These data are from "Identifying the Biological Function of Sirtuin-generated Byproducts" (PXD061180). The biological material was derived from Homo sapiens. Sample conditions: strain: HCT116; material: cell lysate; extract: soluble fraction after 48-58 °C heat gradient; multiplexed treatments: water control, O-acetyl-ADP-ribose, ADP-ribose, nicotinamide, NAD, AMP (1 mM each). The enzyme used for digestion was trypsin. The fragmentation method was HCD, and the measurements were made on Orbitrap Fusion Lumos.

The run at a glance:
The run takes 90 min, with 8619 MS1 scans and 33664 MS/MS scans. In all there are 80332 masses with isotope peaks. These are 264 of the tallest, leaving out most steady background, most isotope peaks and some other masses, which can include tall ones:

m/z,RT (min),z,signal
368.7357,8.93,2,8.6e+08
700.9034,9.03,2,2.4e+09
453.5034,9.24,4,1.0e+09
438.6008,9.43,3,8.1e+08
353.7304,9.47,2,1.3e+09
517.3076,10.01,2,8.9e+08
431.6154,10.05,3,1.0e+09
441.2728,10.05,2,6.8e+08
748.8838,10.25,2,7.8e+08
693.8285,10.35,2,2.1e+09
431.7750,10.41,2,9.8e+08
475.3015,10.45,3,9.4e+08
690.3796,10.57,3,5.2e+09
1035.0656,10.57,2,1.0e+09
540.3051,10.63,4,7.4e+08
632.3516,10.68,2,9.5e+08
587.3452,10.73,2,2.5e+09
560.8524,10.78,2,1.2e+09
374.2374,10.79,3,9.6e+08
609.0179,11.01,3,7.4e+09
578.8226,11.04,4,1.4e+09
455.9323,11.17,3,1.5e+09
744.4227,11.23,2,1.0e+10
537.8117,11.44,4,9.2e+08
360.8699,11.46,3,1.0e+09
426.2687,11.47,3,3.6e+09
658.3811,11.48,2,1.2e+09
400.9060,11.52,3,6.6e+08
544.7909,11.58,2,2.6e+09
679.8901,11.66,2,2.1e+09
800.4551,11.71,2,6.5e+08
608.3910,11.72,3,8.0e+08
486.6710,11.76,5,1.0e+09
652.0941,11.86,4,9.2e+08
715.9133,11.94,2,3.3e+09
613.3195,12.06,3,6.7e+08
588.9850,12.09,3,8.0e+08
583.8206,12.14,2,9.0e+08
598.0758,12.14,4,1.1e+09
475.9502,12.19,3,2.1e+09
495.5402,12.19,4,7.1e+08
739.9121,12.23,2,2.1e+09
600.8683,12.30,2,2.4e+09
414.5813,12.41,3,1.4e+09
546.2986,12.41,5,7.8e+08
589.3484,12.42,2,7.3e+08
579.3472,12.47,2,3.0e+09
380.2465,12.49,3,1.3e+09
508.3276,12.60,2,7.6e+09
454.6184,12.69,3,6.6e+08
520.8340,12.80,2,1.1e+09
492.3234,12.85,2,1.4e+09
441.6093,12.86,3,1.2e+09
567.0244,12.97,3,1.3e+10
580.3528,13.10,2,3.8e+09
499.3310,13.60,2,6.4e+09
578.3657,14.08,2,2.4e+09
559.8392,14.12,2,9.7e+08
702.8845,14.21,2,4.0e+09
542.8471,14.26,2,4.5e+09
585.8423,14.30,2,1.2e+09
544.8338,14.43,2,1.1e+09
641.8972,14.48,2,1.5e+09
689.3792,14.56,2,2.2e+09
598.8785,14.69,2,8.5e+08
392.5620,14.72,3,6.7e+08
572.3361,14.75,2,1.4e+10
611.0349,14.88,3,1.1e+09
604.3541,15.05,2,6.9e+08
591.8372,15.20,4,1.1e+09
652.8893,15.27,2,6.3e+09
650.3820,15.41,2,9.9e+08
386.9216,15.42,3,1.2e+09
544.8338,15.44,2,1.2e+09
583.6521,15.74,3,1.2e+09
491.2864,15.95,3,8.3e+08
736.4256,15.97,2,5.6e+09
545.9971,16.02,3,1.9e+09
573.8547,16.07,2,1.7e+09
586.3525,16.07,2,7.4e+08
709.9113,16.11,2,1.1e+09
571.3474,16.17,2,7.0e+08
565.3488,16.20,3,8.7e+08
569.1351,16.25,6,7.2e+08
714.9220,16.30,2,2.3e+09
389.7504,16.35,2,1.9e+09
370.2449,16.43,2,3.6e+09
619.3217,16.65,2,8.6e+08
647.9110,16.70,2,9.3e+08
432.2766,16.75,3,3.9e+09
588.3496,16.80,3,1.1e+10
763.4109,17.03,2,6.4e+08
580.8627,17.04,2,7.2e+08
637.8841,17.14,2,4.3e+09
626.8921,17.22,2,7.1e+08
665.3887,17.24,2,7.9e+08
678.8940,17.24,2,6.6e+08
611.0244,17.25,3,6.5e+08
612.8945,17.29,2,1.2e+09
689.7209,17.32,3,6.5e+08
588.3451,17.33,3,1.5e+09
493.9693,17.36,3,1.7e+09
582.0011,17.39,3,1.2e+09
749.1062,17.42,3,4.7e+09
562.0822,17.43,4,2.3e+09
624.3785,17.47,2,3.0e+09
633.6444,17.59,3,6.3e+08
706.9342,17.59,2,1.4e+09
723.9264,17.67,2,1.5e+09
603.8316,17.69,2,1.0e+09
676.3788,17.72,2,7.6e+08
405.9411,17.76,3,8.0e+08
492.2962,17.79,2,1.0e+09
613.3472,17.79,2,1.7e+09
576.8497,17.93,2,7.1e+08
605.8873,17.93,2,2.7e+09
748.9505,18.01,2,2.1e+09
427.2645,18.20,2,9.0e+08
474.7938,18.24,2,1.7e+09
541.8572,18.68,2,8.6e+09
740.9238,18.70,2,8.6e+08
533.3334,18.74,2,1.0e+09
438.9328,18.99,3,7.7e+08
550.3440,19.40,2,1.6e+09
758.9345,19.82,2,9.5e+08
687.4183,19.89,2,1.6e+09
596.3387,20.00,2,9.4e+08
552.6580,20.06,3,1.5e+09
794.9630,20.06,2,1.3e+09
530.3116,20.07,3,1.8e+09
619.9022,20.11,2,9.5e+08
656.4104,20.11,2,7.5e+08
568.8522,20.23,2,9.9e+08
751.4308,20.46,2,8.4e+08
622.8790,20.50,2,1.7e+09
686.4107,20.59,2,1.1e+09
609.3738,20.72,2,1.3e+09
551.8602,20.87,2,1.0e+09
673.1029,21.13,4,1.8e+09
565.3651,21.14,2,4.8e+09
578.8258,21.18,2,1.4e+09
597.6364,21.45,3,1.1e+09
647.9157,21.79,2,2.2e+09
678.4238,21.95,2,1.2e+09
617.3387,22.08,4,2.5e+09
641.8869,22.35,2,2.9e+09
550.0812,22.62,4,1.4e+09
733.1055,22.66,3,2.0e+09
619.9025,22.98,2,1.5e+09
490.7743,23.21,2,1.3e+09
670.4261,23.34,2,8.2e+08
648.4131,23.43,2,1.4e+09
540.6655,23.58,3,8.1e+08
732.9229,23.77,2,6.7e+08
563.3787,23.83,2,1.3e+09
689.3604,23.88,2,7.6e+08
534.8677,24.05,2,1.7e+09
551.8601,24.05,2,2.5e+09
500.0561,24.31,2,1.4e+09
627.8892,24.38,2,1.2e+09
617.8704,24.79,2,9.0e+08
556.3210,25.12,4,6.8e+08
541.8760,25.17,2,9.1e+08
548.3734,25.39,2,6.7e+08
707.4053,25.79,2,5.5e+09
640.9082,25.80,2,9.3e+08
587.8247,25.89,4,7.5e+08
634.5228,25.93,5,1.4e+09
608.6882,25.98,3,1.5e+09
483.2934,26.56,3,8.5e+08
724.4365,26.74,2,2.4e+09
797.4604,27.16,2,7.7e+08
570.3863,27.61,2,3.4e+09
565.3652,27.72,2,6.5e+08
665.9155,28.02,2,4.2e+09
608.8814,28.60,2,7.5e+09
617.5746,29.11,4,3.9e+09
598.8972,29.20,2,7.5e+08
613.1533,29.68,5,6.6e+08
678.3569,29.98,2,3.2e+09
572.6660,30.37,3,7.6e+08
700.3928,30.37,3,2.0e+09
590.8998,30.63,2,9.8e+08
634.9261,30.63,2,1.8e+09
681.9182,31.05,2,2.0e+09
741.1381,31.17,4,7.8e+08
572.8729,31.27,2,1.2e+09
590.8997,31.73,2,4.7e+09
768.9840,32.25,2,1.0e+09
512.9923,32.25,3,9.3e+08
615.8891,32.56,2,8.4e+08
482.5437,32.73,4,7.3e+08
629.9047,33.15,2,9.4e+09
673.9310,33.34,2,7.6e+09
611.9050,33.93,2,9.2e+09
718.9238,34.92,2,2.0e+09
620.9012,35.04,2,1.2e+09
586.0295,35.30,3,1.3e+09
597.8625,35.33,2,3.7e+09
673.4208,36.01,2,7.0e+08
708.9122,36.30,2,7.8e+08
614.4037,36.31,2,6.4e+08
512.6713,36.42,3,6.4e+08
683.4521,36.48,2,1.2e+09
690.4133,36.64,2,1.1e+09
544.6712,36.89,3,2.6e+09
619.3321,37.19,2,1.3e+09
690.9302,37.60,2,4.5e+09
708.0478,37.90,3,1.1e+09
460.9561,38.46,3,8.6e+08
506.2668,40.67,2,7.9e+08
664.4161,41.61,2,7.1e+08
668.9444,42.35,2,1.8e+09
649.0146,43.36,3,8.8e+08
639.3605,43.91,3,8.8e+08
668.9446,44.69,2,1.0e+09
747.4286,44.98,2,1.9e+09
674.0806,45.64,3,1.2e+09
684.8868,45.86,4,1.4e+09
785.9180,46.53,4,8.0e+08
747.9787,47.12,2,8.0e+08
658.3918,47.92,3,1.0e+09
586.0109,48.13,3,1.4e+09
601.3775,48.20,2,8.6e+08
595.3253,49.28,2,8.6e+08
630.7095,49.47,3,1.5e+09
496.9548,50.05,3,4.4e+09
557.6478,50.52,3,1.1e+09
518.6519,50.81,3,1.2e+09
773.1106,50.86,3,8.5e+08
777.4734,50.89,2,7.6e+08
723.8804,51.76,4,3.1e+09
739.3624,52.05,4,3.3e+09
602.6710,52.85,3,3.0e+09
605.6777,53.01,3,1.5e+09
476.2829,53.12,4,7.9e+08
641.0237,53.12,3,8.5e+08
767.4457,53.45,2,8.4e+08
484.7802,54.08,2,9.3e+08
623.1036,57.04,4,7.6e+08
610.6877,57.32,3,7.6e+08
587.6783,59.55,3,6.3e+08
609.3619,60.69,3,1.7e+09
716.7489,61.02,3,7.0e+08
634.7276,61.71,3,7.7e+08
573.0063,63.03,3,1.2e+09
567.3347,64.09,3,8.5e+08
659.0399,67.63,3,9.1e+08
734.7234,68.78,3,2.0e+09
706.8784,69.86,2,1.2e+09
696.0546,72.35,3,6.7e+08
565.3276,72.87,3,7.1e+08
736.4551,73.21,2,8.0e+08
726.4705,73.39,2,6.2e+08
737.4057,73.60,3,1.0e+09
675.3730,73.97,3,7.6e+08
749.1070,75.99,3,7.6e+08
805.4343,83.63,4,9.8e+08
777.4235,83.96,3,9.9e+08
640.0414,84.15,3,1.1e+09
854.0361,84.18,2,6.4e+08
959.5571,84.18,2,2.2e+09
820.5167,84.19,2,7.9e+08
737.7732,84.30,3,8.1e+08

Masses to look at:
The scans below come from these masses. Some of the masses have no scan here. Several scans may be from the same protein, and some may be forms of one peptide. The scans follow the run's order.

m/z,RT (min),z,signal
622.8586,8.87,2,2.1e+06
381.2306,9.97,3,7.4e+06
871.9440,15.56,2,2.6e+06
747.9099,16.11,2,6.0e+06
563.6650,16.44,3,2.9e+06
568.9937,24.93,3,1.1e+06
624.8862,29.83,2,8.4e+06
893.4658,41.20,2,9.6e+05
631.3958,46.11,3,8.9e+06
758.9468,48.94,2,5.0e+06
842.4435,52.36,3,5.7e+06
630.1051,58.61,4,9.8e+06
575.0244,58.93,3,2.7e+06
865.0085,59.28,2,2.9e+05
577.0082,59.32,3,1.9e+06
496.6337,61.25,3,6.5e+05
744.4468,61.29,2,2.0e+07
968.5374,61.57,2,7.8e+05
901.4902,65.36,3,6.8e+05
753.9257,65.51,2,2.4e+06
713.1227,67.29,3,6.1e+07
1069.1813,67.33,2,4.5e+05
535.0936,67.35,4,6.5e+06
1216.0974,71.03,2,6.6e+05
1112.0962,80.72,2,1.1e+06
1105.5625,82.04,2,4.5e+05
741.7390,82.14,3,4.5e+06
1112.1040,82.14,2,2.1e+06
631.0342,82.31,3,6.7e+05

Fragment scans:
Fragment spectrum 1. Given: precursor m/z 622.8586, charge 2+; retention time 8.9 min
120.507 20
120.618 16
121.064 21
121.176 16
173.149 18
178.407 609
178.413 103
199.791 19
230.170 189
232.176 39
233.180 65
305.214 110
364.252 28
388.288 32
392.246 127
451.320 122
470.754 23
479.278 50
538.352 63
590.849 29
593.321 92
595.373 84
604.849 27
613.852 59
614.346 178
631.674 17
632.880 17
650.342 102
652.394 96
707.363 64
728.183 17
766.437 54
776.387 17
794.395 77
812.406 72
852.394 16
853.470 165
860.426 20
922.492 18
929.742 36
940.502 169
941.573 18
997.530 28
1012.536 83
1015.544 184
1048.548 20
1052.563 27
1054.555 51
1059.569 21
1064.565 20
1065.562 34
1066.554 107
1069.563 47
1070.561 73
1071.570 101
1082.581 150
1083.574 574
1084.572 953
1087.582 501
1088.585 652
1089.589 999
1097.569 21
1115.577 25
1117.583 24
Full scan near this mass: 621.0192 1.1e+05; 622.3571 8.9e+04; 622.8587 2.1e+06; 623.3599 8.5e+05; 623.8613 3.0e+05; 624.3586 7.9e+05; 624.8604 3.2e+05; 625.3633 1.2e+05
What each peak is:
| m/z | ion |
|---|---|
| 451.32 | y1 +K[TMTpro] |
| 538.35 | y2 +S |
| 595.37 | y3 +G |
| 652.39 | y4 +G |
| 766.44 | y5 +N |
| 853.47 | y6 +S |
| 392.25 | b1 +[TMTpro]-S |
| 479.28 | b2 +S |
| 593.32 | b3 +N |
| 650.34 | b4 +G |
| 707.36 | b5 +G |
| 794.40 | b6 +S |
| 776.39 | b6-H2O |
| 364.25 | a1 |
| 613.85 | p-H2O 2+ |
| 614.35 | p-NH3 2+ |
| 305.21 | cleaved tag |
Peptide call: [TMTpro]-SSNGGSK[TMTpro]
Probability correct: 99%
Runners-up: -

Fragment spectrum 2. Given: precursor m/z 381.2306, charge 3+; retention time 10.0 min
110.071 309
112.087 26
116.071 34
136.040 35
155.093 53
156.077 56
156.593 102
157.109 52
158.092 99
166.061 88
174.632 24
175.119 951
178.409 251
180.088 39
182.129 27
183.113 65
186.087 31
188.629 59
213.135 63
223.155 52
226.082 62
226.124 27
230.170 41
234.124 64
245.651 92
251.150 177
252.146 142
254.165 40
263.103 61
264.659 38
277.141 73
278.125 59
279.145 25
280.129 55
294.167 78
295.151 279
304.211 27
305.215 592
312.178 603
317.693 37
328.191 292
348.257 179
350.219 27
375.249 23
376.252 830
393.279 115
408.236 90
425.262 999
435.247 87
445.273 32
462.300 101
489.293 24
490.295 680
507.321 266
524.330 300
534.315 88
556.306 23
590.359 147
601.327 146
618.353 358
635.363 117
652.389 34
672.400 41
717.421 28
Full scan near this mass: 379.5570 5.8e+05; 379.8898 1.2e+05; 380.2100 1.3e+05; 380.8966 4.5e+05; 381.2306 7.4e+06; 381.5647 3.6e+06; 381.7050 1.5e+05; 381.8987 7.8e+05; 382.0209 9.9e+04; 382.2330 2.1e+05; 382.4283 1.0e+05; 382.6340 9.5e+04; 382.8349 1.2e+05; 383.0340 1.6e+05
What each peak is:
| m/z | ion |
|---|---|
| 175.12 | y1 +R |
| 312.18 | y2 +H |
| 156.59 | y2 2+ |
| 425.26 | y3 +I |
| 213.14 | y3 2+ |
| 524.33 | y4 +V |
| 652.39 | y5 +Q |
| 376.25 | b1 +[TMTpro]-A |
| 490.30 | b2 +N |
| 618.35 | b3 +Q |
| 717.42 | b4 +V |
| 157.11 | y1-H2O |
| 158.09 | y1-NH3 |
| 294.17 | y2-H2O |
| 295.15 | y2-NH3 |
| 408.24 | y3-NH3 |
| 635.36 | y5-NH3 |
| 601.33 | b3-NH3 |
| 348.26 | a1 |
| 462.30 | a2 |
| 590.36 | a3 |
| 223.16 | internal IH-CO |
| 251.15 | internal IH |
| 350.22 | internal VIH |
| 110.07 | H immonium |
| 112.09 | R-NH3 immonium |
| 305.22 | cleaved tag |
Peptide call: [TMTpro]-ANQVIHR
Probability correct: 99%
Runners-up: -

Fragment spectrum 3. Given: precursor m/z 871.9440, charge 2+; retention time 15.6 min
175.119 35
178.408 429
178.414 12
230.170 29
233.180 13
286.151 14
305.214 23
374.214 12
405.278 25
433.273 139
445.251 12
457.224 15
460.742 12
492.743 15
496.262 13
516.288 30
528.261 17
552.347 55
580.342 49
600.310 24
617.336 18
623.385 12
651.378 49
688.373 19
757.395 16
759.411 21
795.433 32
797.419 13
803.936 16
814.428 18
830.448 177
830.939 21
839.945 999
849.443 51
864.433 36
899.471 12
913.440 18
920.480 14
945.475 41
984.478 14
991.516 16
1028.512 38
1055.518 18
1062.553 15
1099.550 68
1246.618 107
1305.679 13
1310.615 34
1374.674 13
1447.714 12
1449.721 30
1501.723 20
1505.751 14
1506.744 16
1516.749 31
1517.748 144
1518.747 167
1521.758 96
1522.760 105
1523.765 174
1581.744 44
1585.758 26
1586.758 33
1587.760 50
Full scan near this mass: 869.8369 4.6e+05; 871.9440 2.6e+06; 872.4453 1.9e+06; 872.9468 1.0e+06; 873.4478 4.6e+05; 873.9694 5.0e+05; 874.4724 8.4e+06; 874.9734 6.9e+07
What each peak is:
| m/z | ion |
|---|---|
| 175.12 | y1 +R |
| 374.21 | y3 +AQ |
| 445.25 | y4 +A |
| 516.29 | y5 +A |
| 617.34 | y6 +T |
| 688.37 | y7 +A |
| 759.41 | y8 +A |
| 830.45 | y9 +A |
| 945.48 | y10 +D |
| 1310.62 | y13 +FAM[Oxidation] |
| 433.27 | b1 +[TMTpro]-Q |
| 580.34 | b2 +F |
| 651.38 | b3 +A |
| 913.44 | b5 +M[Oxidation]D |
| 984.48 | b6 +A |
| 1055.52 | b7 +A |
| 286.15 | y2-NH3 |
| 600.31 | y6-NH3 |
| 1028.51 | y11-CH4SO |
| 1099.55 | y12-CH4SO |
| 1246.62 | y13-CH4SO |
| 849.44 | b5-CH4SO |
| 920.48 | b6-CH4SO |
| 991.52 | b7-CH4SO |
| 1062.55 | b8-CH4SO |
| 1305.68 | b11-CH4SO |
| 405.28 | a1 |
| 552.35 | a2 |
| 623.39 | a3 |
| 839.95 | p-CH4SO 2+ |
| 305.21 | cleaved tag |
Peptide call: [TMTpro]-QFAM[Oxidation]DAAATAAAQR
Probability correct: 99%
Runners-up: -

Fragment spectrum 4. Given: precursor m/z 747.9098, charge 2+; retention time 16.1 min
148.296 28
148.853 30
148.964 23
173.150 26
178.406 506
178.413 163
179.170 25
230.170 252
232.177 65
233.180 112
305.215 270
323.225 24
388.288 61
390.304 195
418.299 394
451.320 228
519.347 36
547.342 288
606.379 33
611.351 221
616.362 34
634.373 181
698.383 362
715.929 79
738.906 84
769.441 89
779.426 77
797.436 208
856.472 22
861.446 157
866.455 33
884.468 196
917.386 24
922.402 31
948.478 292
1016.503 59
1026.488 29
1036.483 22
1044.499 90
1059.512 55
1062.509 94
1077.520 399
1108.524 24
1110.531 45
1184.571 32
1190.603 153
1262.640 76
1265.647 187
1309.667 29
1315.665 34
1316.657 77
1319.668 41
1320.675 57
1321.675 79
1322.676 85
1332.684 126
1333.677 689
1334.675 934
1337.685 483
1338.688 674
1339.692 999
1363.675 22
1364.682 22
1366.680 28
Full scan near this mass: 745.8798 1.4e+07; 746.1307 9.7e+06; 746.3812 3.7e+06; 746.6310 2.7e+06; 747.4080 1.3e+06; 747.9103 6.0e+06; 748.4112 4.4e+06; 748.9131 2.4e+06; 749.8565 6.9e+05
What each peak is:
| m/z | ion |
|---|---|
| 451.32 | y1 +K[TMTpro] |
| 611.35 | y2 +C[Carbamidomethyl] |
| 698.38 | y3 +S |
| 861.45 | y4 +Y |
| 948.48 | y5 +S |
| 1077.52 | y6 +E |
| 418.30 | b1 +[TMTpro]-I |
| 547.34 | b2 +E |
| 634.37 | b3 +S |
| 797.44 | b4 +Y |
| 884.47 | b5 +S |
| 1044.50 | b6 +C[Carbamidomethyl] |
| 1059.51 | y6-H2O |
| 616.36 | b3-H2O |
| 779.43 | b4-H2O |
| 866.46 | b5-H2O |
| 1026.49 | b6-H2O |
| 390.30 | a1 |
| 519.35 | a2 |
| 606.38 | a3 |
| 769.44 | a4 |
| 856.47 | a5 |
| 1016.50 | a6 |
| 738.91 | p-H2O 2+ |
| 305.22 | cleaved tag |
Peptide call: [TMTpro]-IESYSC[Carbamidomethyl]K[TMTpro]
Probability correct: 99%
Runners-up: -

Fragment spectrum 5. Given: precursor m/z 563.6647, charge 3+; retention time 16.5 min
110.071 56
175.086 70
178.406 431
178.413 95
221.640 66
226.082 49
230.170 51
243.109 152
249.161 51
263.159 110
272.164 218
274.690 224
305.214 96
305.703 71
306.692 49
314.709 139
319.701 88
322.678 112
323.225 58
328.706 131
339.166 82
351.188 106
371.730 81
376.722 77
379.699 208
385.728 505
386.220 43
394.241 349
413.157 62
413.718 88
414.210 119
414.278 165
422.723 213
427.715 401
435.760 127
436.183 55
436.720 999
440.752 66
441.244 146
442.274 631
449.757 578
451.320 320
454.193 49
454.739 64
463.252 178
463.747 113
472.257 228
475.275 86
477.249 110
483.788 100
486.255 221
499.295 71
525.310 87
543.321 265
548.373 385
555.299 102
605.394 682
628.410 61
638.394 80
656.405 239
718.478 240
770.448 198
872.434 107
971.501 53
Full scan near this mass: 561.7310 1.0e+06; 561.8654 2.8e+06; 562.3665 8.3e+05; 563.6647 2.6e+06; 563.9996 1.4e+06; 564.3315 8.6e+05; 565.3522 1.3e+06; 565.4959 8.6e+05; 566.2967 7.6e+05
What each peak is:
| m/z | ion |
|---|---|
| 451.32 | y1 +K[TMTpro] |
| 548.37 | y2 +P |
| 274.69 | y2 2+ |
| 605.39 | y3 +G |
| 718.48 | y4 +L |
| 442.27 | b1 +[TMTpro]-H |
| 221.64 | b1 2+ |
| 322.68 | b2 2+ +W[Oxidation] |
| 351.19 | b3 2+ +G |
| 379.70 | b4 2+ +G |
| 872.43 | b5 +N |
| 436.72 | b5 2+ |
| 971.50 | b6 +V |
| 486.26 | b6 2+ |
| 427.72 | b5-H2O 2+ |
| 477.25 | b6-H2O 2+ |
| 414.28 | a1 |
| 110.07 | H immonium |
| 305.21 | cleaved tag |
Peptide call: [TMTpro]-HW[Oxidation]GGNVLGPK[TMTpro]
Probability correct: 90%
Runners-up: -

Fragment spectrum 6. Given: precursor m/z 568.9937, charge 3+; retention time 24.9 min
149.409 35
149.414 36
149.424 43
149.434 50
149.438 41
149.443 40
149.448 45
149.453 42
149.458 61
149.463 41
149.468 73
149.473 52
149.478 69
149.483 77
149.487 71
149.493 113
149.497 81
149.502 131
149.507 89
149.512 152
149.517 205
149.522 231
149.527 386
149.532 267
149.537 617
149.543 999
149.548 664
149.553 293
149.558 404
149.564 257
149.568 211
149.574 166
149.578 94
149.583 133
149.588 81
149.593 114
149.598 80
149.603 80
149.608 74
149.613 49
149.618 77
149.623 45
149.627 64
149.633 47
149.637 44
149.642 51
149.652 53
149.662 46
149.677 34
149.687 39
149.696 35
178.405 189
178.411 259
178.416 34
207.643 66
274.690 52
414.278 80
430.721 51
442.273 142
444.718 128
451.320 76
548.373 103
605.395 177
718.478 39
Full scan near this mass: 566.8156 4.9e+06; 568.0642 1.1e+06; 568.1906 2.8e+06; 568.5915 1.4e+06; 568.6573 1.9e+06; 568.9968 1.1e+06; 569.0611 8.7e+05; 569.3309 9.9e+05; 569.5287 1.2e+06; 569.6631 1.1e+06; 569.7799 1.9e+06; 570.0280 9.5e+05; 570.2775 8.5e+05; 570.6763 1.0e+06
What each peak is:
| m/z | ion |
|---|---|
| 451.32 | y1 +K[TMTpro] |
| 548.37 | y2 +P |
| 274.69 | y2 2+ |
| 605.40 | y3 +G |
| 718.48 | y4 +L |
| 442.27 | b1 +[TMTpro]-H |
| 444.72 | b5 2+ |
| 414.28 | a1 |
Peptide call: [TMTpro]-HW[Dioxidation]GGNVLGPK[TMTpro]
Probability correct: 35%
Runners-up: -

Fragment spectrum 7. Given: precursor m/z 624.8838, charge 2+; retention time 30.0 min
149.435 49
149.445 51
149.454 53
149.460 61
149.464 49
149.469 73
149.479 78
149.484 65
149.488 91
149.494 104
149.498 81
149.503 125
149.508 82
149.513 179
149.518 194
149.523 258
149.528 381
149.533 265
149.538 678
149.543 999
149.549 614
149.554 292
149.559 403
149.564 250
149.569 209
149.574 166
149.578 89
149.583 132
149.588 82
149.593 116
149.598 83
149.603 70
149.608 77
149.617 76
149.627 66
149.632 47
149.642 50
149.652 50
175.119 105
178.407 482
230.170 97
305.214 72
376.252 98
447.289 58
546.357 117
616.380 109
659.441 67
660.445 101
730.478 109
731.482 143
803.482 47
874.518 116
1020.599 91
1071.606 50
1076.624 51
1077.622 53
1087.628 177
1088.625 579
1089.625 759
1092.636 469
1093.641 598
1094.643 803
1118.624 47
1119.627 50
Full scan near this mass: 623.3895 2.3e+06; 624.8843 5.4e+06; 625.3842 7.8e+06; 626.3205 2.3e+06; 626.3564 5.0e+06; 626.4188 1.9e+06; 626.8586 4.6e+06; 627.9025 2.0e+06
What each peak is:
| m/z | ion |
|---|---|
| 175.12 | y1 +R |
| 376.25 | b1 +[TMTpro]-A |
| 447.29 | b2 +A |
| 546.36 | b3 +V |
| 659.44 | b4 +L |
| 730.48 | b5 +A |
| 305.21 | cleaved tag |
Peptide call: [TMTpro]-AAVLAIGSSR
Probability correct: 70%
Runners-up: -

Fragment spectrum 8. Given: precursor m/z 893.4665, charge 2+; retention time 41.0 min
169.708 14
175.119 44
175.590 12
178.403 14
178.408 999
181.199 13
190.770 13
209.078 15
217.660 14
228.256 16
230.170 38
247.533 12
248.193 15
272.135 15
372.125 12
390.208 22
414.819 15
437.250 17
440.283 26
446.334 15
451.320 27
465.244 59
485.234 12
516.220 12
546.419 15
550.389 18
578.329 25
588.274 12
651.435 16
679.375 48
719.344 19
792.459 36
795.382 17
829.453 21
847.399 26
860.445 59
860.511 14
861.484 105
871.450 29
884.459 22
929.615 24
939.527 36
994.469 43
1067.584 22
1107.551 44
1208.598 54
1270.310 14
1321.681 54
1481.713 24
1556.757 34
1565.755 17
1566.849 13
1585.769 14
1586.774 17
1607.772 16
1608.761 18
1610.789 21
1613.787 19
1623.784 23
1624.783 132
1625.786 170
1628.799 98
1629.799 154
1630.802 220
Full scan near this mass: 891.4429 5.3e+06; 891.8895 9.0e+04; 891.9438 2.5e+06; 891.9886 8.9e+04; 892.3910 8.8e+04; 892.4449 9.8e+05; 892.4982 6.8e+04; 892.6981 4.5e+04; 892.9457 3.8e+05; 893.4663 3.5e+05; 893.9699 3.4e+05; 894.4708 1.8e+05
What each peak is:
| m/z | ion |
|---|---|
| 175.12 | y1 +R |
| 390.21 | y3 +TN |
| 719.34 | y6 +NNT |
| 847.40 | y7 +Q |
| 994.47 | y8 +F |
| 1107.55 | y9 +L |
| 1208.60 | y10 +T |
| 1321.68 | y11 +I |
| 465.24 | b1 +[TMTpro]-C[Carbamidomethyl] |
| 578.33 | b2 +I |
| 679.38 | b3 +T |
| 792.46 | b4 +L |
| 939.53 | b5 +F |
| 1067.58 | b6 +Q |
| 272.14 | y2-NH3 |
| 588.27 | y5-NH3 |
| 437.25 | a1 |
| 884.46 | p-H2O 2+ |
Peptide call: [TMTpro]-C[Carbamidomethyl]ITLFQNNTTNR
Probability correct: 99%
Runners-up: -

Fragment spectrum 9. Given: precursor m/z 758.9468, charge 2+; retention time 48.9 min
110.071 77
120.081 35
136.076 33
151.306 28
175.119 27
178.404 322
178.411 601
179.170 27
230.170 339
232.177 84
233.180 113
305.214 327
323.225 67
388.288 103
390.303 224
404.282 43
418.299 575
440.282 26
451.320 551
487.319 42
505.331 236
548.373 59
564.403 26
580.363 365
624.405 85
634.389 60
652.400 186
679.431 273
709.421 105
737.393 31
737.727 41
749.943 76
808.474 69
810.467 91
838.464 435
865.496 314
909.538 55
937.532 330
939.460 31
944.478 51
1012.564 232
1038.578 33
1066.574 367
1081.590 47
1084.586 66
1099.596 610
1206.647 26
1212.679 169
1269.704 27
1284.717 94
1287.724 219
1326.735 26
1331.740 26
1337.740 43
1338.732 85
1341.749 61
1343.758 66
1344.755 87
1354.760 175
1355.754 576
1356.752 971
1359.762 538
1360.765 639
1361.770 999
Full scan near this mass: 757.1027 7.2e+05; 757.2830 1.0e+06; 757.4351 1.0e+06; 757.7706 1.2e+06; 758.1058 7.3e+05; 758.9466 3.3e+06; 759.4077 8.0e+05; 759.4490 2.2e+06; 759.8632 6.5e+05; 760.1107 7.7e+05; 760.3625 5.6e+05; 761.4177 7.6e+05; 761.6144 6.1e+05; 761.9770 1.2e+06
What each peak is:
| m/z | ion |
|---|---|
| 451.32 | y1 +K[TMTpro] |
| 580.36 | y2 +E |
| 679.43 | y3 +V |
| 808.47 | y4 +E |
| 865.50 | y5 +G |
| 1012.56 | y6 +F |
| 1099.60 | y7 +S |
| 418.30 | b1 +[TMTpro]-L |
| 505.33 | b2 +S |
| 652.40 | b3 +F |
| 709.42 | b4 +G |
| 838.46 | b5 +E |
| 937.53 | b6 +V |
| 1066.57 | b7 +E |
| 1081.59 | y7-H2O |
| 487.32 | b2-H2O |
| 634.39 | b3-H2O |
| 390.30 | a1 |
| 624.41 | a3 |
| 810.47 | a5 |
| 909.54 | a6 |
| 1038.58 | a7 |
| 749.94 | p-H2O 2+ |
| 120.08 | F immonium |
| 305.21 | cleaved tag |
Peptide call: [TMTpro]-LSFGEVEK[TMTpro]
Probability correct: 99%
Runners-up: -

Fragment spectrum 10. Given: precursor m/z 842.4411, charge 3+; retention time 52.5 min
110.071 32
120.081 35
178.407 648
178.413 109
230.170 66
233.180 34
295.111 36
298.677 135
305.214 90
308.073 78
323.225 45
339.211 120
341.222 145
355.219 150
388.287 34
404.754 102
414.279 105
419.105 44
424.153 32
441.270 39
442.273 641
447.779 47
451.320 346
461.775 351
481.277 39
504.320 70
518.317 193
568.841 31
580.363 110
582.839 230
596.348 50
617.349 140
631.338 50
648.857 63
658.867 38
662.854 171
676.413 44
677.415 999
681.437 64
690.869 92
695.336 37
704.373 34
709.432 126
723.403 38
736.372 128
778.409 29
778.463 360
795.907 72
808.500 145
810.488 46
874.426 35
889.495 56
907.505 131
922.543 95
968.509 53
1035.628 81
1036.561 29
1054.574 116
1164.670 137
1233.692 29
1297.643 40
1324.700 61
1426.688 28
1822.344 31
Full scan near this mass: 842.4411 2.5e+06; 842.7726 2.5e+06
What each peak is:
| m/z | ion |
|---|---|
| 451.32 | y1 +K[TMTpro] |
| 580.36 | y2 +E |
| 677.42 | y3 +P |
| 339.21 | y3 2+ |
| 778.46 | y4 +T |
| 907.51 | y5 +E |
| 1054.57 | y6 +F |
| 442.27 | b1 +[TMTpro]-H |
| 596.35 | b3 +PG |
| 298.68 | b3 2+ |
| 709.43 | b4 +I |
| 355.22 | b4 2+ |
| 808.50 | b5 +V |
| 404.75 | b5 2+ |
| 922.54 | b6 +N |
| 461.78 | b6 2+ |
| 1035.63 | b7 +L |
| 518.32 | b7 2+ |
| 1164.67 | b8 +E |
| 582.84 | b8 2+ |
| 1324.70 | b9 +C[Carbamidomethyl] |
| 662.85 | b9 2+ |
| 736.37 | b10 2+ +M[Oxidation] |
| 874.43 | b12 2+ +FE |
| 889.50 | y5-H2O |
| 1036.56 | y6-H2O |
| 1297.64 | y8-CH4SO |
| 1426.69 | y9-CH4SO |
| 414.28 | a1 |
| 681.44 | a4 |
| 295.11 | internal M[Oxidation]F |
| 308.07 | internal C[Carbamidomethyl]M[Oxidation] |
| 424.15 | internal M[Oxidation]FE |
| 481.28 | internal PGIVN |
| 110.07 | H immonium |
| 120.08 | F immonium |
| 305.21 | cleaved tag |
Peptide call: [TMTpro]-HPGIVNLEC[Carbamidomethyl]M[Oxidation]FETPEK[TMTpro]
Probability correct: 99%
Runners-up: -

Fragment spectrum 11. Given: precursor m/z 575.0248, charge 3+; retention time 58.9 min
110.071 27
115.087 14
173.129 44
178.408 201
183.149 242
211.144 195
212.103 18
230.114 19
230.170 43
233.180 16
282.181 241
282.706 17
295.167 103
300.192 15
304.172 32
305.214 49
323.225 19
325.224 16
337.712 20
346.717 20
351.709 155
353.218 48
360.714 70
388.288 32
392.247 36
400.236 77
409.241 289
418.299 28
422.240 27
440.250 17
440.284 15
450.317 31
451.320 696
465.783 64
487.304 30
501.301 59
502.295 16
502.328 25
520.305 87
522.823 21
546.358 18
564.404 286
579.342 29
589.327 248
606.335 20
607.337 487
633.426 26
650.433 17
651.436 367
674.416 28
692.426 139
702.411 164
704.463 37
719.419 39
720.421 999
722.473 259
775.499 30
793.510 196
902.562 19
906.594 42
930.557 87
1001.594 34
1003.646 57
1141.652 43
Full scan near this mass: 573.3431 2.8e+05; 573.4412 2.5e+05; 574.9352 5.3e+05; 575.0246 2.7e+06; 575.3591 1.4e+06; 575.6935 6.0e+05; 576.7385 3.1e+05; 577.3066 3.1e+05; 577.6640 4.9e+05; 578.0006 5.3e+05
What each peak is:
| m/z | ion |
|---|---|
| 451.32 | y1 +K[TMTpro] |
| 564.40 | y2 +L |
| 282.71 | y2 2+ |
| 651.44 | y3 +S |
| 722.47 | y4 +A |
| 793.51 | y5 +A |
| 906.59 | y6 +L |
| 1003.65 | y7 +P |
| 502.33 | y7 2+ |
| 392.25 | b1 +[TMTpro]-S |
| 520.31 | b2 +Q |
| 607.34 | b3 +S |
| 720.42 | b4 +L |
| 930.56 | b6 +PL |
| 1001.59 | b7 +A |
| 633.43 | y3-H2O |
| 704.46 | y4-H2O |
| 775.50 | y5-H2O |
| 502.30 | b2-H2O |
| 589.33 | b3-H2O |
| 702.41 | b4-H2O |
| 1141.65 | b9-H2O |
| 579.34 | a3 |
| 692.43 | a4 |
| 902.56 | a6 |
| 183.15 | internal LP-CO |
| 211.14 | internal LP |
| 212.10 | internal AAS-H2O |
| 230.11 | internal AAS |
| 282.18 | internal PLA |
| 353.22 | internal PLAA |
| 440.25 | internal PLAAS |
| 305.21 | cleaved tag |
Peptide call: [TMTpro]-SQSLPLAASLK[TMTpro]
Probability correct: 99%
Runners-up: -

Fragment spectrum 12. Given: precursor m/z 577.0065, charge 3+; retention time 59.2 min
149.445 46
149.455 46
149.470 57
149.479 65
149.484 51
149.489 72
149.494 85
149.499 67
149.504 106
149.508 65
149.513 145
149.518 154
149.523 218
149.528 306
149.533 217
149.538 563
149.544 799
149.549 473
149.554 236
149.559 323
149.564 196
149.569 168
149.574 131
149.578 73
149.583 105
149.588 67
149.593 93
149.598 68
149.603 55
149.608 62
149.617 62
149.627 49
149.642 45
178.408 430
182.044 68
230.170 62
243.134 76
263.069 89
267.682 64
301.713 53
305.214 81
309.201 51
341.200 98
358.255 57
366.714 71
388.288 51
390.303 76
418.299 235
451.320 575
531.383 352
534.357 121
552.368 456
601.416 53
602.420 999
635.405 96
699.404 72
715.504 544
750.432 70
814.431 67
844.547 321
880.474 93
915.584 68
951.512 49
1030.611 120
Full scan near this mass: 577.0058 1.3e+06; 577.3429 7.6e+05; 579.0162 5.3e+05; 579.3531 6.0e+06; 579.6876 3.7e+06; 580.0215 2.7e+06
What each peak is:
| m/z | ion |
|---|---|
| 451.32 | y1 +K[TMTpro] |
| 552.37 | y2 +T |
| 699.40 | y3 +M[Oxidation] |
| 814.43 | y4 +D |
| 418.30 | b1 +[TMTpro]-I |
| 531.38 | b2 +L |
| 602.42 | b3 +A |
| 715.50 | b4 +L |
| 844.55 | b5 +E |
| 915.58 | b6 +A |
| 1030.61 | b7 +D |
| 534.36 | y2-H2O |
| 267.68 | y2-H2O 2+ |
| 635.41 | y3-CH4SO |
| 341.20 | y3-H2O 2+ |
| 750.43 | y4-CH4SO |
| 390.30 | a1 |
| 305.21 | cleaved tag |
Peptide call: [TMTpro]-ILALEADM[Oxidation]TK[TMTpro]
Probability correct: 99%
Runners-up: -

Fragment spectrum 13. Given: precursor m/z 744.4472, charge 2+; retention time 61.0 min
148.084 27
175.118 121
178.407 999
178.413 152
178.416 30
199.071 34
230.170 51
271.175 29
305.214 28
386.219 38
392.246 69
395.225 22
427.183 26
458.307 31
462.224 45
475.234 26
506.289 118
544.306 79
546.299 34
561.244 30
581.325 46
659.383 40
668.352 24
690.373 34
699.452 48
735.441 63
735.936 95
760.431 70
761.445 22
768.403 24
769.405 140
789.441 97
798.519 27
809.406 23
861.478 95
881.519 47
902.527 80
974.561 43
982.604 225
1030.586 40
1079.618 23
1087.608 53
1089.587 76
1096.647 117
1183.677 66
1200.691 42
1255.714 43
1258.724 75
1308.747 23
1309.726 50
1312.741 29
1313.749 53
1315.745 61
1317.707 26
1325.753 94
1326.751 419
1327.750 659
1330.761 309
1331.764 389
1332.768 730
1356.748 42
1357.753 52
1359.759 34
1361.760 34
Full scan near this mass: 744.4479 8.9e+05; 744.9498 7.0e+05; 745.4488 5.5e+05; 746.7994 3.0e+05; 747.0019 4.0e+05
What each peak is:
| m/z | ion |
|---|---|
| 175.12 | y1 +R |
| 458.31 | y4 +GLL |
| 699.45 | y6 +LQ |
| 798.52 | y7 +V |
| 982.60 | y9 +PS |
| 1096.65 | y10 +N |
| 392.25 | b1 +[TMTpro]-S |
| 506.29 | b2 +N |
| 690.37 | b4 +PS |
| 789.44 | b5 +V |
| 902.53 | b6 +L |
| 1030.59 | b7 +Q |
| 1087.61 | b8 +G |
| 1200.69 | b9 +L |
| 271.18 | y2-NH3 |
| 1079.62 | y10-NH3 |
| 761.45 | a5 |
| 735.44 | p-H2O 2+ |
| 735.94 | p-NH3 2+ |
| 305.21 | cleaved tag |
Peptide call: [TMTpro]-SNPSVLQGLLR
Probability correct: 99%
Runners-up: -

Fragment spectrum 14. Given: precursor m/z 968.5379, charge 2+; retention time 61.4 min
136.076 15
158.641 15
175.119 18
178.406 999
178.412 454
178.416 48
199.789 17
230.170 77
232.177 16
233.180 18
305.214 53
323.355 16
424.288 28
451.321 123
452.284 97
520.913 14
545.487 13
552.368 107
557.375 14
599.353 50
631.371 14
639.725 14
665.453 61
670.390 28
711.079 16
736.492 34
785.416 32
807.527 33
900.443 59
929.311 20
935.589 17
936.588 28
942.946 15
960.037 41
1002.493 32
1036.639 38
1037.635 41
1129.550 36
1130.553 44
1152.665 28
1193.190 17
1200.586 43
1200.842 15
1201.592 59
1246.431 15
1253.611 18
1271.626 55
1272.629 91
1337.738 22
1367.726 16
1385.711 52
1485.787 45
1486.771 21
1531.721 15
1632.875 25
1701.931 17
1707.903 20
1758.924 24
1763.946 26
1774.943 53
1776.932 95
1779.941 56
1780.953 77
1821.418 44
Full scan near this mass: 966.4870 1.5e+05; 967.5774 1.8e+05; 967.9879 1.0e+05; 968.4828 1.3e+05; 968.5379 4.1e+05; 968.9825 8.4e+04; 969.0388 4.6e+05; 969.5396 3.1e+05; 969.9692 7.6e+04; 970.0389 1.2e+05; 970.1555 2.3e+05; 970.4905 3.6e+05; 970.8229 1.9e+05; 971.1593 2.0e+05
What each peak is:
| m/z | ion |
|---|---|
| 451.32 | y1 +K[TMTpro] |
| 552.37 | y2 +T |
| 665.45 | y3 +L |
| 736.49 | y4 +A |
| 807.53 | y5 +A |
| 935.59 | y6 +Q |
| 1036.64 | y7 +T |
| 452.28 | b1 +[TMTpro]-F |
| 599.35 | b2 +F |
| 670.39 | b3 +A |
| 785.42 | b4 +D |
| 900.44 | b5 +D |
| 1129.55 | b7 +TQ |
| 1200.59 | b8 +A |
| 1271.63 | b9 +A |
| 1253.61 | b9-H2O |
| 424.29 | a1 |
| 305.21 | cleaved tag |
| 1037.64 | y7 iso1 |
| 1130.55 | b7 iso1 |
| 1201.59 | b8 iso1 |
Peptide call: [TMTpro]-FFADDTQAALTK[TMTpro]
Probability correct: 99%
Runners-up: -

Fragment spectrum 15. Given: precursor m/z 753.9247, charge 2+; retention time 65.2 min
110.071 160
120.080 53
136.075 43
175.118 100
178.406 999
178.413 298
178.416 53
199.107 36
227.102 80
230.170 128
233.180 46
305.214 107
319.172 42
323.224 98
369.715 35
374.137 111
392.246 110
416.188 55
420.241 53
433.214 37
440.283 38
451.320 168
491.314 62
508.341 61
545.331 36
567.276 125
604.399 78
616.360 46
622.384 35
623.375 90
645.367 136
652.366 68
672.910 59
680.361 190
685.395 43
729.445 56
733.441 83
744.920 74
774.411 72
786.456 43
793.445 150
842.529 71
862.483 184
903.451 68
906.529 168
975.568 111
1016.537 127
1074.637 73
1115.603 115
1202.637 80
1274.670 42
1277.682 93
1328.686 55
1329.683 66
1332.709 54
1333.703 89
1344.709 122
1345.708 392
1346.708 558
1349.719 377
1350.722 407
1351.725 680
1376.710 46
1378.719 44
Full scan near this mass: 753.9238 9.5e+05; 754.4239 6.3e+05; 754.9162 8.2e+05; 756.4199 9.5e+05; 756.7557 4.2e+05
What each peak is:
| m/z | ion |
|---|---|
| 175.12 | y1 +R |
| 319.17 | y3 +SG |
| 433.21 | y4 +N |
| 645.37 | y6 +LV |
| 774.41 | y7 +E |
| 903.45 | y8 +E |
| 1016.54 | y9 +L |
| 1115.60 | y10 +V |
| 392.25 | b1 +[TMTpro]-S |
| 491.31 | b2 +V |
| 604.40 | b3 +L |
| 733.44 | b4 +E |
| 862.48 | b5 +E |
| 975.57 | b6 +L |
| 1074.64 | b7 +V |
| 416.19 | y4-NH3 |
| 744.92 | p-H2O 2+ |
| 305.21 | cleaved tag |
Peptide call: [TMTpro]-SVLEELVNSGR
Probability correct: 99%
Runners-up: -

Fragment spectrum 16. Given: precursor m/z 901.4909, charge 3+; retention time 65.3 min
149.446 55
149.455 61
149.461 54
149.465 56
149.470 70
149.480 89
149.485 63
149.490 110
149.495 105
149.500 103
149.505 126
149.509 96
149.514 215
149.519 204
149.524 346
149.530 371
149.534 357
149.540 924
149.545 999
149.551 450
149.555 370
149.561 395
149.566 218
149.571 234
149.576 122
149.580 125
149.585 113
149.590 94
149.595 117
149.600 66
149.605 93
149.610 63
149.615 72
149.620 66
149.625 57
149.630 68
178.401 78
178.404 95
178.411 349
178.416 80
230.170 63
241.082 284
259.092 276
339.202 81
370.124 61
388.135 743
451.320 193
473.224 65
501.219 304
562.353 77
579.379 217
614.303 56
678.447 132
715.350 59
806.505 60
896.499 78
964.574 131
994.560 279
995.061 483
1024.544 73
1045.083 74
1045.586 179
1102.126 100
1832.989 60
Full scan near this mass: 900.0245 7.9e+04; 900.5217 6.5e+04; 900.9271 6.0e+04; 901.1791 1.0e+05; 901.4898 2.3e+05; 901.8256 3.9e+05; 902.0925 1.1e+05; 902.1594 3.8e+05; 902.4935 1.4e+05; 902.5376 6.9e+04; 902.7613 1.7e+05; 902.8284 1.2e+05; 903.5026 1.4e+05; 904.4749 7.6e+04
What each peak is: -
Peptide call: none found

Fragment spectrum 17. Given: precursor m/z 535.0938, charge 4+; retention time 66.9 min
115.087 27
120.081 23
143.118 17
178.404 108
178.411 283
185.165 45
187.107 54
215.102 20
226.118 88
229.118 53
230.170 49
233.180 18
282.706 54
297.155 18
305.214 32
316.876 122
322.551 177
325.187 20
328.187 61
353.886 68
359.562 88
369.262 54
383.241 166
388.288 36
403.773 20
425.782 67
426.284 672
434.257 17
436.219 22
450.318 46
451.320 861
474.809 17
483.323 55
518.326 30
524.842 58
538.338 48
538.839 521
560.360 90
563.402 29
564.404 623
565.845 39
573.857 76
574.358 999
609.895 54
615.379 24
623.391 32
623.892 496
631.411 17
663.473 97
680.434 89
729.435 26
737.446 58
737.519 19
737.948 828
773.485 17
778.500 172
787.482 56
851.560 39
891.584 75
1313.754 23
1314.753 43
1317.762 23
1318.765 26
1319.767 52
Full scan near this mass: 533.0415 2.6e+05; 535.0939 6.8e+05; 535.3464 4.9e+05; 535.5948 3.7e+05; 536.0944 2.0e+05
What each peak is:
| m/z | ion |
|---|---|
| 451.32 | y1 +K[TMTpro] |
| 564.40 | y2 +L |
| 282.71 | y2 2+ |
| 663.47 | y3 +V |
| 778.50 | y4 +D |
| 891.58 | y5 +L |
| 737.52 | b1 +[TMTpro]-K[TMTpro] |
| 369.26 | b1 2+ |
| 851.56 | b2 +N |
| 426.28 | b2 2+ |
| 474.81 | b3 2+ +P |
| 538.84 | b4 2+ +Q |
| 574.36 | b5 2+ +A |
| 623.89 | b6 2+ +V |
| 680.43 | b7 2+ +L |
| 737.95 | b8 2+ +D |
| 787.48 | b9 2+ +V |
| 565.85 | b5-NH3 2+ |
| 615.38 | b6-NH3 2+ |
| 729.44 | b8-NH3 2+ |
| 187.11 | internal DV-CO |
| 215.10 | internal DV |
| 226.12 | internal PQ |
| 229.12 | internal LD |
| 297.16 | internal PQA |
| 328.19 | internal VLD |
| 305.21 | cleaved tag |
Peptide call: [TMTpro]-K[TMTpro]NPQAVLDVLK[TMTpro]
Probability correct: 99%
Runners-up: -

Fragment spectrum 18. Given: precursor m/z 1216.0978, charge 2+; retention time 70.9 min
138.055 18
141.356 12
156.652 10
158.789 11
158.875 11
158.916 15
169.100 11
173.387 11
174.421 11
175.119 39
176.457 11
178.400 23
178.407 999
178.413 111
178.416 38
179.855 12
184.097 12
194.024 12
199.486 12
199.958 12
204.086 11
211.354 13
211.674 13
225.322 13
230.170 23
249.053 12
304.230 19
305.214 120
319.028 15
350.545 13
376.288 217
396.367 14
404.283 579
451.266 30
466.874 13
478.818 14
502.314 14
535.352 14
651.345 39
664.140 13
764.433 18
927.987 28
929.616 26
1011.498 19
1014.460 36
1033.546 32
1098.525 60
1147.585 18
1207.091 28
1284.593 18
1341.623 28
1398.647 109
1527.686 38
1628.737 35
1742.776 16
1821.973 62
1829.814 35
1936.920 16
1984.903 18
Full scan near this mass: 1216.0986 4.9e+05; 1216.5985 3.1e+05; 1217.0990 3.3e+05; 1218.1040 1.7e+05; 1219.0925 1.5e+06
What each peak is:
| m/z | ion |
|---|---|
| 175.12 | y1 +R |
| 451.27 | y3 +YI |
| 651.35 | y5 +AE |
| 764.43 | y6 +L |
| 1011.50 | y8 +C[Carbamidomethyl]S |
| 1098.53 | y9 +S |
| 1284.59 | y10 +W |
| 1341.62 | y11 +G |
| 1398.65 | y12 +G |
| 1527.69 | y13 +E |
| 1628.74 | y14 +T |
| 1742.78 | y15 +N |
| 1829.81 | y16 +S |
| 1014.46 | y18 2+ +PT |
| 404.28 | b1 +[TMTpro]-V |
| 1033.55 | b7 |
| 1147.59 | b9 +GG |
| 376.29 | a1 |
| 1207.09 | p-H2O 2+ |
| 305.21 | cleaved tag |
Peptide call: [TMTpro]-VPTSNTEGGWSC[Carbamidomethyl]SLAEYIR
Probability correct: 99%
Runners-up: -

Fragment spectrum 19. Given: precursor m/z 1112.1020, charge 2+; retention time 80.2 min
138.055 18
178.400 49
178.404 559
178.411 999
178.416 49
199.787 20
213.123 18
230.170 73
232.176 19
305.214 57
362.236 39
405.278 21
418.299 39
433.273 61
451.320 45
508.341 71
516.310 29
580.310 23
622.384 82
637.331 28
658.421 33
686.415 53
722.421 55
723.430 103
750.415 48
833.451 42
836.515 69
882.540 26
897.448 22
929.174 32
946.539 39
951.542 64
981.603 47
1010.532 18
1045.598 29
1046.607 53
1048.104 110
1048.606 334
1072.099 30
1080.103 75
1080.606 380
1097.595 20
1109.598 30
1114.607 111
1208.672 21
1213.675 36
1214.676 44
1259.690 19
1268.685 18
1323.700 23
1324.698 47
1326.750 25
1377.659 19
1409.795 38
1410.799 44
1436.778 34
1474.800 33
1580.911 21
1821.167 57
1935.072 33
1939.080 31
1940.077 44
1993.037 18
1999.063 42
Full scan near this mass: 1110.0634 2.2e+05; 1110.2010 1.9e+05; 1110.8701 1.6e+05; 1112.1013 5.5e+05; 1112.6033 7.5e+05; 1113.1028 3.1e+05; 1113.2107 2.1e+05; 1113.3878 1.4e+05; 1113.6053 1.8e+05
What each peak is:
| m/z | ion |
|---|---|
| 451.32 | y1 +K[TMTpro] |
| 508.34 | y2 +G |
| 622.38 | y3 +N |
| 723.43 | y4 +T |
| 836.52 | y5 +I |
| 951.54 | y6 +D |
| 1114.61 | y7 +Y |
| 1213.68 | y8 +V |
| 1326.75 | y9 +L |
| 362.24 | b1 +[TMTpro]-G |
| 433.27 | b2 +A |
| 580.31 | b3 +M[Oxidation] |
| 637.33 | b4 +G |
| 750.42 | b5 +I |
| 897.45 | b6 +M[Oxidation] |
| 1010.53 | b7 +L |
| 1109.60 | b8 +V |
| 1409.80 | y10-CH4SO |
| 516.31 | b3-CH4SO |
| 686.42 | b5-CH4SO |
| 833.45 | b6-CH4SO |
| 946.54 | b7-CH4SO |
| 1045.60 | b8-CH4SO |
| 1208.67 | b9-CH4SO |
| 1323.70 | b10-CH4SO |
| 1436.78 | b11-CH4SO |
| 405.28 | a2 |
| 722.42 | a5 |
| 1080.10 | p-CH4SO 2+ |
| 305.21 | cleaved tag |
| 1214.68 | y8 iso1 |
| 1410.80 | y10-CH4SO iso1 |
Peptide call: [TMTpro]-GAM[Oxidation]GIM[Oxidation]LVYDITNGK[TMTpro]
Probability correct: 99%
Runners-up: -

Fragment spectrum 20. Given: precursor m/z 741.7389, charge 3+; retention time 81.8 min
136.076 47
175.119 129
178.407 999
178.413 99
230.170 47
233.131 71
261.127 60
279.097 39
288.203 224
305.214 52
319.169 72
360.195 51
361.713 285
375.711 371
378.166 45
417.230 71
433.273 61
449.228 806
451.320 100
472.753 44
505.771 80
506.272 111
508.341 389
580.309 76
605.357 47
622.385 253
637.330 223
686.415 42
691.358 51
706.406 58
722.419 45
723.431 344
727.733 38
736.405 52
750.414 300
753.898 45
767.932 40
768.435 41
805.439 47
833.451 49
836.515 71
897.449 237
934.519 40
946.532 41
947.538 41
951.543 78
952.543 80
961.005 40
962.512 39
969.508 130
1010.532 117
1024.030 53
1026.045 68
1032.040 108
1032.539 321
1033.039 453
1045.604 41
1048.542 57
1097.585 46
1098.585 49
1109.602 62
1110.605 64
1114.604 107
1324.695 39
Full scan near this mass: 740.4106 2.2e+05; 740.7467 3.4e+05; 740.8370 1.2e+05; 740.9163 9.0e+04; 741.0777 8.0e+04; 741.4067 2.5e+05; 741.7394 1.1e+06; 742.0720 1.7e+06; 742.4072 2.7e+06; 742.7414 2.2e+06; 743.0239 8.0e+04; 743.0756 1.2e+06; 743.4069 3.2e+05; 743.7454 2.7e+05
The same neutral mass as scan 19, in a different charge state, but 2 min later. The peaks in common include scan 19's b8, y1, y2, y3, y4, y5, y6 and y7.
What each peak is:
| m/z | ion |
|---|---|
| 451.32 | y1 +K[TMTpro] |
| 508.34 | y2 +G |
| 622.39 | y3 +N |
| 723.43 | y4 +T |
| 836.52 | y5 +I |
| 951.54 | y6 +D |
| 1114.60 | y7 +Y |
| 433.27 | b2 +[TMTpro]-GA |
| 580.31 | b3 +M[Oxidation] |
| 637.33 | b4 +G |
| 750.41 | b5 +I |
| 897.45 | b6 +M[Oxidation] |
| 1010.53 | b7 +L |
| 1109.60 | b8 +V |
| 605.36 | y3-NH3 |
| 706.41 | y4-NH3 |
| 934.52 | y6-NH3 |
| 1097.59 | y7-NH3 |
| 686.42 | b5-CH4SO |
| 833.45 | b6-CH4SO |
| 946.53 | b7-CH4SO |
| 1045.60 | b8-CH4SO |
| 722.42 | a5 |
| 360.20 | internal M[Oxidation]LV |
| 378.17 | internal VYD |
| 136.08 | Y immonium |
| 305.21 | cleaved tag |
| 947.54 | b7-CH4SO iso1 |
| 952.54 | y6 iso1 |
| 1098.59 | y7-NH3 iso1 |
| 1110.61 | b8 iso1 |
Peptide call: [TMTpro]-GAM[Oxidation]GIM[Oxidation]LVYDITNGK[TMTpro]
Probability correct: 99%
Runners-up: -

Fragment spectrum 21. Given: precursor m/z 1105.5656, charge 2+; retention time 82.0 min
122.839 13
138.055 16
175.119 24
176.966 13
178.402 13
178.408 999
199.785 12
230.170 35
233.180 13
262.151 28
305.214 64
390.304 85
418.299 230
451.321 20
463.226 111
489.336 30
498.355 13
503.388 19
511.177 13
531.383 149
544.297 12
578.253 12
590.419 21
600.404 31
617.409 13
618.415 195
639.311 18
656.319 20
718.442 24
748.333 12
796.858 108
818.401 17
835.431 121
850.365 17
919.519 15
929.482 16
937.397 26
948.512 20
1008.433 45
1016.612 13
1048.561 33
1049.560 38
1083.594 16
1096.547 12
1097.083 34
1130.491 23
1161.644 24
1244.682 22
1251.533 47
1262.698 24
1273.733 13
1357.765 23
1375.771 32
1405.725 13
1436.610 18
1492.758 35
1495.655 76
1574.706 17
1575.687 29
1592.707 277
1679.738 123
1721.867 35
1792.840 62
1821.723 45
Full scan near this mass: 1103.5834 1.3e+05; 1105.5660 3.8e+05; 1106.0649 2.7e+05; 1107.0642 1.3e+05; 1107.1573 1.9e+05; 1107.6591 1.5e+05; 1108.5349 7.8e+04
What each peak is:
| m/z | ion |
|---|---|
| 175.12 | y1 +R |
| 262.15 | y2 +S |
| 463.23 | y4 +SN |
| 578.25 | y5 +D |
| 850.37 | y8 +GSQ |
| 937.40 | y9 +S |
| 1008.43 | y10 +A |
| 1251.53 | y12 +GW |
| 1495.66 | y14 +PF |
| 748.33 | y14 2+ |
| 1592.71 | y15 +P |
| 796.86 | y15 2+ |
| 1679.74 | y16 +S |
| 1792.84 | y17 +L |
| 418.30 | b1 +[TMTpro]-L |
| 531.38 | b2 +L |
| 618.42 | b3 +S |
| 1016.61 | b7 |
| 1273.73 | b9 +WA |
| 1574.71 | y15-H2O |
| 1575.69 | y15-NH3 |
| 600.40 | b3-H2O |
| 390.30 | a1 |
| 503.39 | a2 |
| 590.42 | a3 |
| 1096.55 | p-H2O 2+ |
| 656.32 | internal PPFGWA |
| 305.21 | cleaved tag |
Peptide call: [TMTpro]-LLSPPFGWASGSQDSNSR
Probability correct: 99%
Runners-up: -

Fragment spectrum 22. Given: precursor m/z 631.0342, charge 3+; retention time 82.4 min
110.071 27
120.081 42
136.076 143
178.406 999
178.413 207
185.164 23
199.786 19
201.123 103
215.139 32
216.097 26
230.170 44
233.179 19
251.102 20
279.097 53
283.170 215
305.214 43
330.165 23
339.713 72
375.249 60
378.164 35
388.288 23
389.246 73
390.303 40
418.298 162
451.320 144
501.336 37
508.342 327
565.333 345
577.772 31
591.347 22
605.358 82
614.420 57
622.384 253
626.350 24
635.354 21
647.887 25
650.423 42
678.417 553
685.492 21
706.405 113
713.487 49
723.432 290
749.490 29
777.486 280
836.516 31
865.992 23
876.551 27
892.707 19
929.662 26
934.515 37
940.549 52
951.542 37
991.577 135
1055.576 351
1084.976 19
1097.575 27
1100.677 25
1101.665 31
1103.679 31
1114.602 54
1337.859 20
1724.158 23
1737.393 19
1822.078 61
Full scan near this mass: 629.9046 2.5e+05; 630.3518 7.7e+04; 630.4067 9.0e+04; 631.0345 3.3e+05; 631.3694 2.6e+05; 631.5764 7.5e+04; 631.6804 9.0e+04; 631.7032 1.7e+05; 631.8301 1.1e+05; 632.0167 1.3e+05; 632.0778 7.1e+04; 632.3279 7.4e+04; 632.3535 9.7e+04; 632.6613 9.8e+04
Compared with scan 19, the neutral mass is about 332.11 Da lighter. Recurring here: scan 19's y1, y2, y3, y4, y5, y6 and y7. Moved by the same mass: scan 19's b5 to 418.30 (b1 here), b6 to 565.33 (b2 here), b7 to 678.42 (b3 here), b8 to 777.49 (b4 here).
What each peak is:
| m/z | ion |
|---|---|
| 451.32 | y1 +K[TMTpro] |
| 508.34 | y2 +G |
| 622.38 | y3 +N |
| 723.43 | y4 +T |
| 836.52 | y5 +I |
| 951.54 | y6 +D |
| 1114.60 | y7 +Y |
| 418.30 | b1 +[TMTpro]-I |
| 565.33 | b2 +M[Oxidation] |
| 678.42 | b3 +L |
| 777.49 | b4 +V |
| 940.55 | b5 +Y |
| 1055.58 | b6 +D |
| 605.36 | y3-NH3 |
| 706.41 | y4-NH3 |
| 934.52 | y6-NH3 |
| 1097.58 | y7-NH3 |
| 501.34 | b2-CH4SO |
| 614.42 | b3-CH4SO |
| 713.49 | b4-CH4SO |
| 876.55 | b5-CH4SO |
| 991.58 | b6-CH4SO |
| 390.30 | a1 |
| 650.42 | a3 |
| 749.49 | a4 |
| 215.14 | internal IT |
| 216.10 | internal TN |
| 251.10 | internal YD-CO |
| 279.10 | internal YD |
| 330.17 | internal DIT |
| 378.16 | internal VYD |
| 136.08 | Y immonium |
| 305.21 | cleaved tag |
Peptide call: [TMTpro]-IM[Oxidation]LVYDITNGK[TMTpro]
Probability correct: 99%
Runners-up: -

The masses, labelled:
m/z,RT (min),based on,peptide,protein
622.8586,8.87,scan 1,[TMTpro]-SSNGGSK[TMTpro],UBR4
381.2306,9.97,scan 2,[TMTpro]-ANQVIHR,PAK2
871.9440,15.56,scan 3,[TMTpro]-QFAM[Oxidation]DAAATAAAQR,AMOTL2
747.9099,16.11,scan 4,[TMTpro]-IESYSC[Carbamidomethyl]K[TMTpro],MAF1
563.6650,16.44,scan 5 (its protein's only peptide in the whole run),[TMTpro]-HW[Oxidation]GGNVLGPK[TMTpro],RPL7A (rests on one peptide)
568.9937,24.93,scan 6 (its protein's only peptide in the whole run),[TMTpro]-HW[Dioxidation]GGNVLGPK[TMTpro] (only a guess),"RPL7A, if the peptide is right (rests on one peptide)"
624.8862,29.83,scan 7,[TMTpro]-AAVLAIGSSR (uncertain),"UBR4, if the peptide is right"
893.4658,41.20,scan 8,[TMTpro]-C[Carbamidomethyl]ITLFQNNTTNR,PRKD2
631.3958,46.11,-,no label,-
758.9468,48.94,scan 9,[TMTpro]-LSFGEVEK[TMTpro],UBR4
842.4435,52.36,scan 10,[TMTpro]-HPGIVNLEC[Carbamidomethyl]M[Oxidation]FETPEK[TMTpro],PRKD2
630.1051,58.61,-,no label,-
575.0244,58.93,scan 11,[TMTpro]-SQSLPLAASLK[TMTpro],UBR4
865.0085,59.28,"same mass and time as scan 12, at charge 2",[TMTpro]-ILALEADM[Oxidation]TK[TMTpro],AMOTL2 (or a close relative)
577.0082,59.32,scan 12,[TMTpro]-ILALEADM[Oxidation]TK[TMTpro],AMOTL2 (or a close relative)
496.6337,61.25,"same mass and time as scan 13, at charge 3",[TMTpro]-SNPSVLQGLLR,UBR4
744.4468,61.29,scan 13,[TMTpro]-SNPSVLQGLLR,UBR4
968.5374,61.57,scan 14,[TMTpro]-FFADDTQAALTK[TMTpro],UFL1
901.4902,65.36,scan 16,no label,-
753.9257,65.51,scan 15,[TMTpro]-SVLEELVNSGR,UFL1
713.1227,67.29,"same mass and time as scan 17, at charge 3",[TMTpro]-K[TMTpro]NPQAVLDVLK[TMTpro],PAK2 (or a close relative)
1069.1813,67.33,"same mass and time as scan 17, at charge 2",[TMTpro]-K[TMTpro]NPQAVLDVLK[TMTpro],PAK2 (or a close relative)
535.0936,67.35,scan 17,[TMTpro]-K[TMTpro]NPQAVLDVLK[TMTpro],PAK2 (or a close relative)
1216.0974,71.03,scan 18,[TMTpro]-VPTSNTEGGWSC[Carbamidomethyl]SLAEYIR,UBR4
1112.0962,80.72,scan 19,[TMTpro]-GAM[Oxidation]GIM[Oxidation]LVYDITNGK[TMTpro],RAB10
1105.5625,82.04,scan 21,[TMTpro]-LLSPPFGWASGSQDSNSR,UBR4
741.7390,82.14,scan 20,[TMTpro]-GAM[Oxidation]GIM[Oxidation]LVYDITNGK[TMTpro],RAB10
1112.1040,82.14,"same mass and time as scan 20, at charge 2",[TMTpro]-GAM[Oxidation]GIM[Oxidation]LVYDITNGK[TMTpro],RAB10
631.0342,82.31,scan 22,[TMTpro]-IM[Oxidation]LVYDITNGK[TMTpro],RAB10

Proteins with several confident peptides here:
- Scans 1, 9, 11, 13, 18 and 21: 6 peptides of E3 ubiquitin-protein ligase UBR4 (UBR4, Q5T4S7). These scans cover residues 884-901, 1275-1285, 2153-2159, 4608-4618, 4623-4630 and 5110-5128 of its 5183 residues. Scan 7 may belong here too.
- Scans 2 and 17: 2 peptides of Serine/threonine-protein kinase PAK 2 (PAK2, Q13177). These scans cover residues 118-128 and 361-367 of its 524 residues. 1 of the peptides could also come from a close relative.
- Scans 3 and 12: 2 peptides of Angiomotin-like protein 2 (AMOTL2, Q9Y2J4). These scans cover residues 559-568 and 581-594 of its 779 residues. 1 of the peptides could also come from a close relative.
- Scans 8 and 10: 2 peptides of Serine/threonine-protein kinase D2 (PRKD2, Q9BZL6). These scans cover residues 425-436 and 607-622 of its 878 residues.
- Scans 14 and 15: 2 peptides of E3 UFM1-protein ligase 1 (UFL1, O94874). These scans cover residues 219-229 and 560-571 of its 794 residues.
- Scans 19, 20 and 22: 2 peptides of Ras-related protein Rab-10 (RAB10, P61026). These scans cover residues 81-95 of its 200 residues.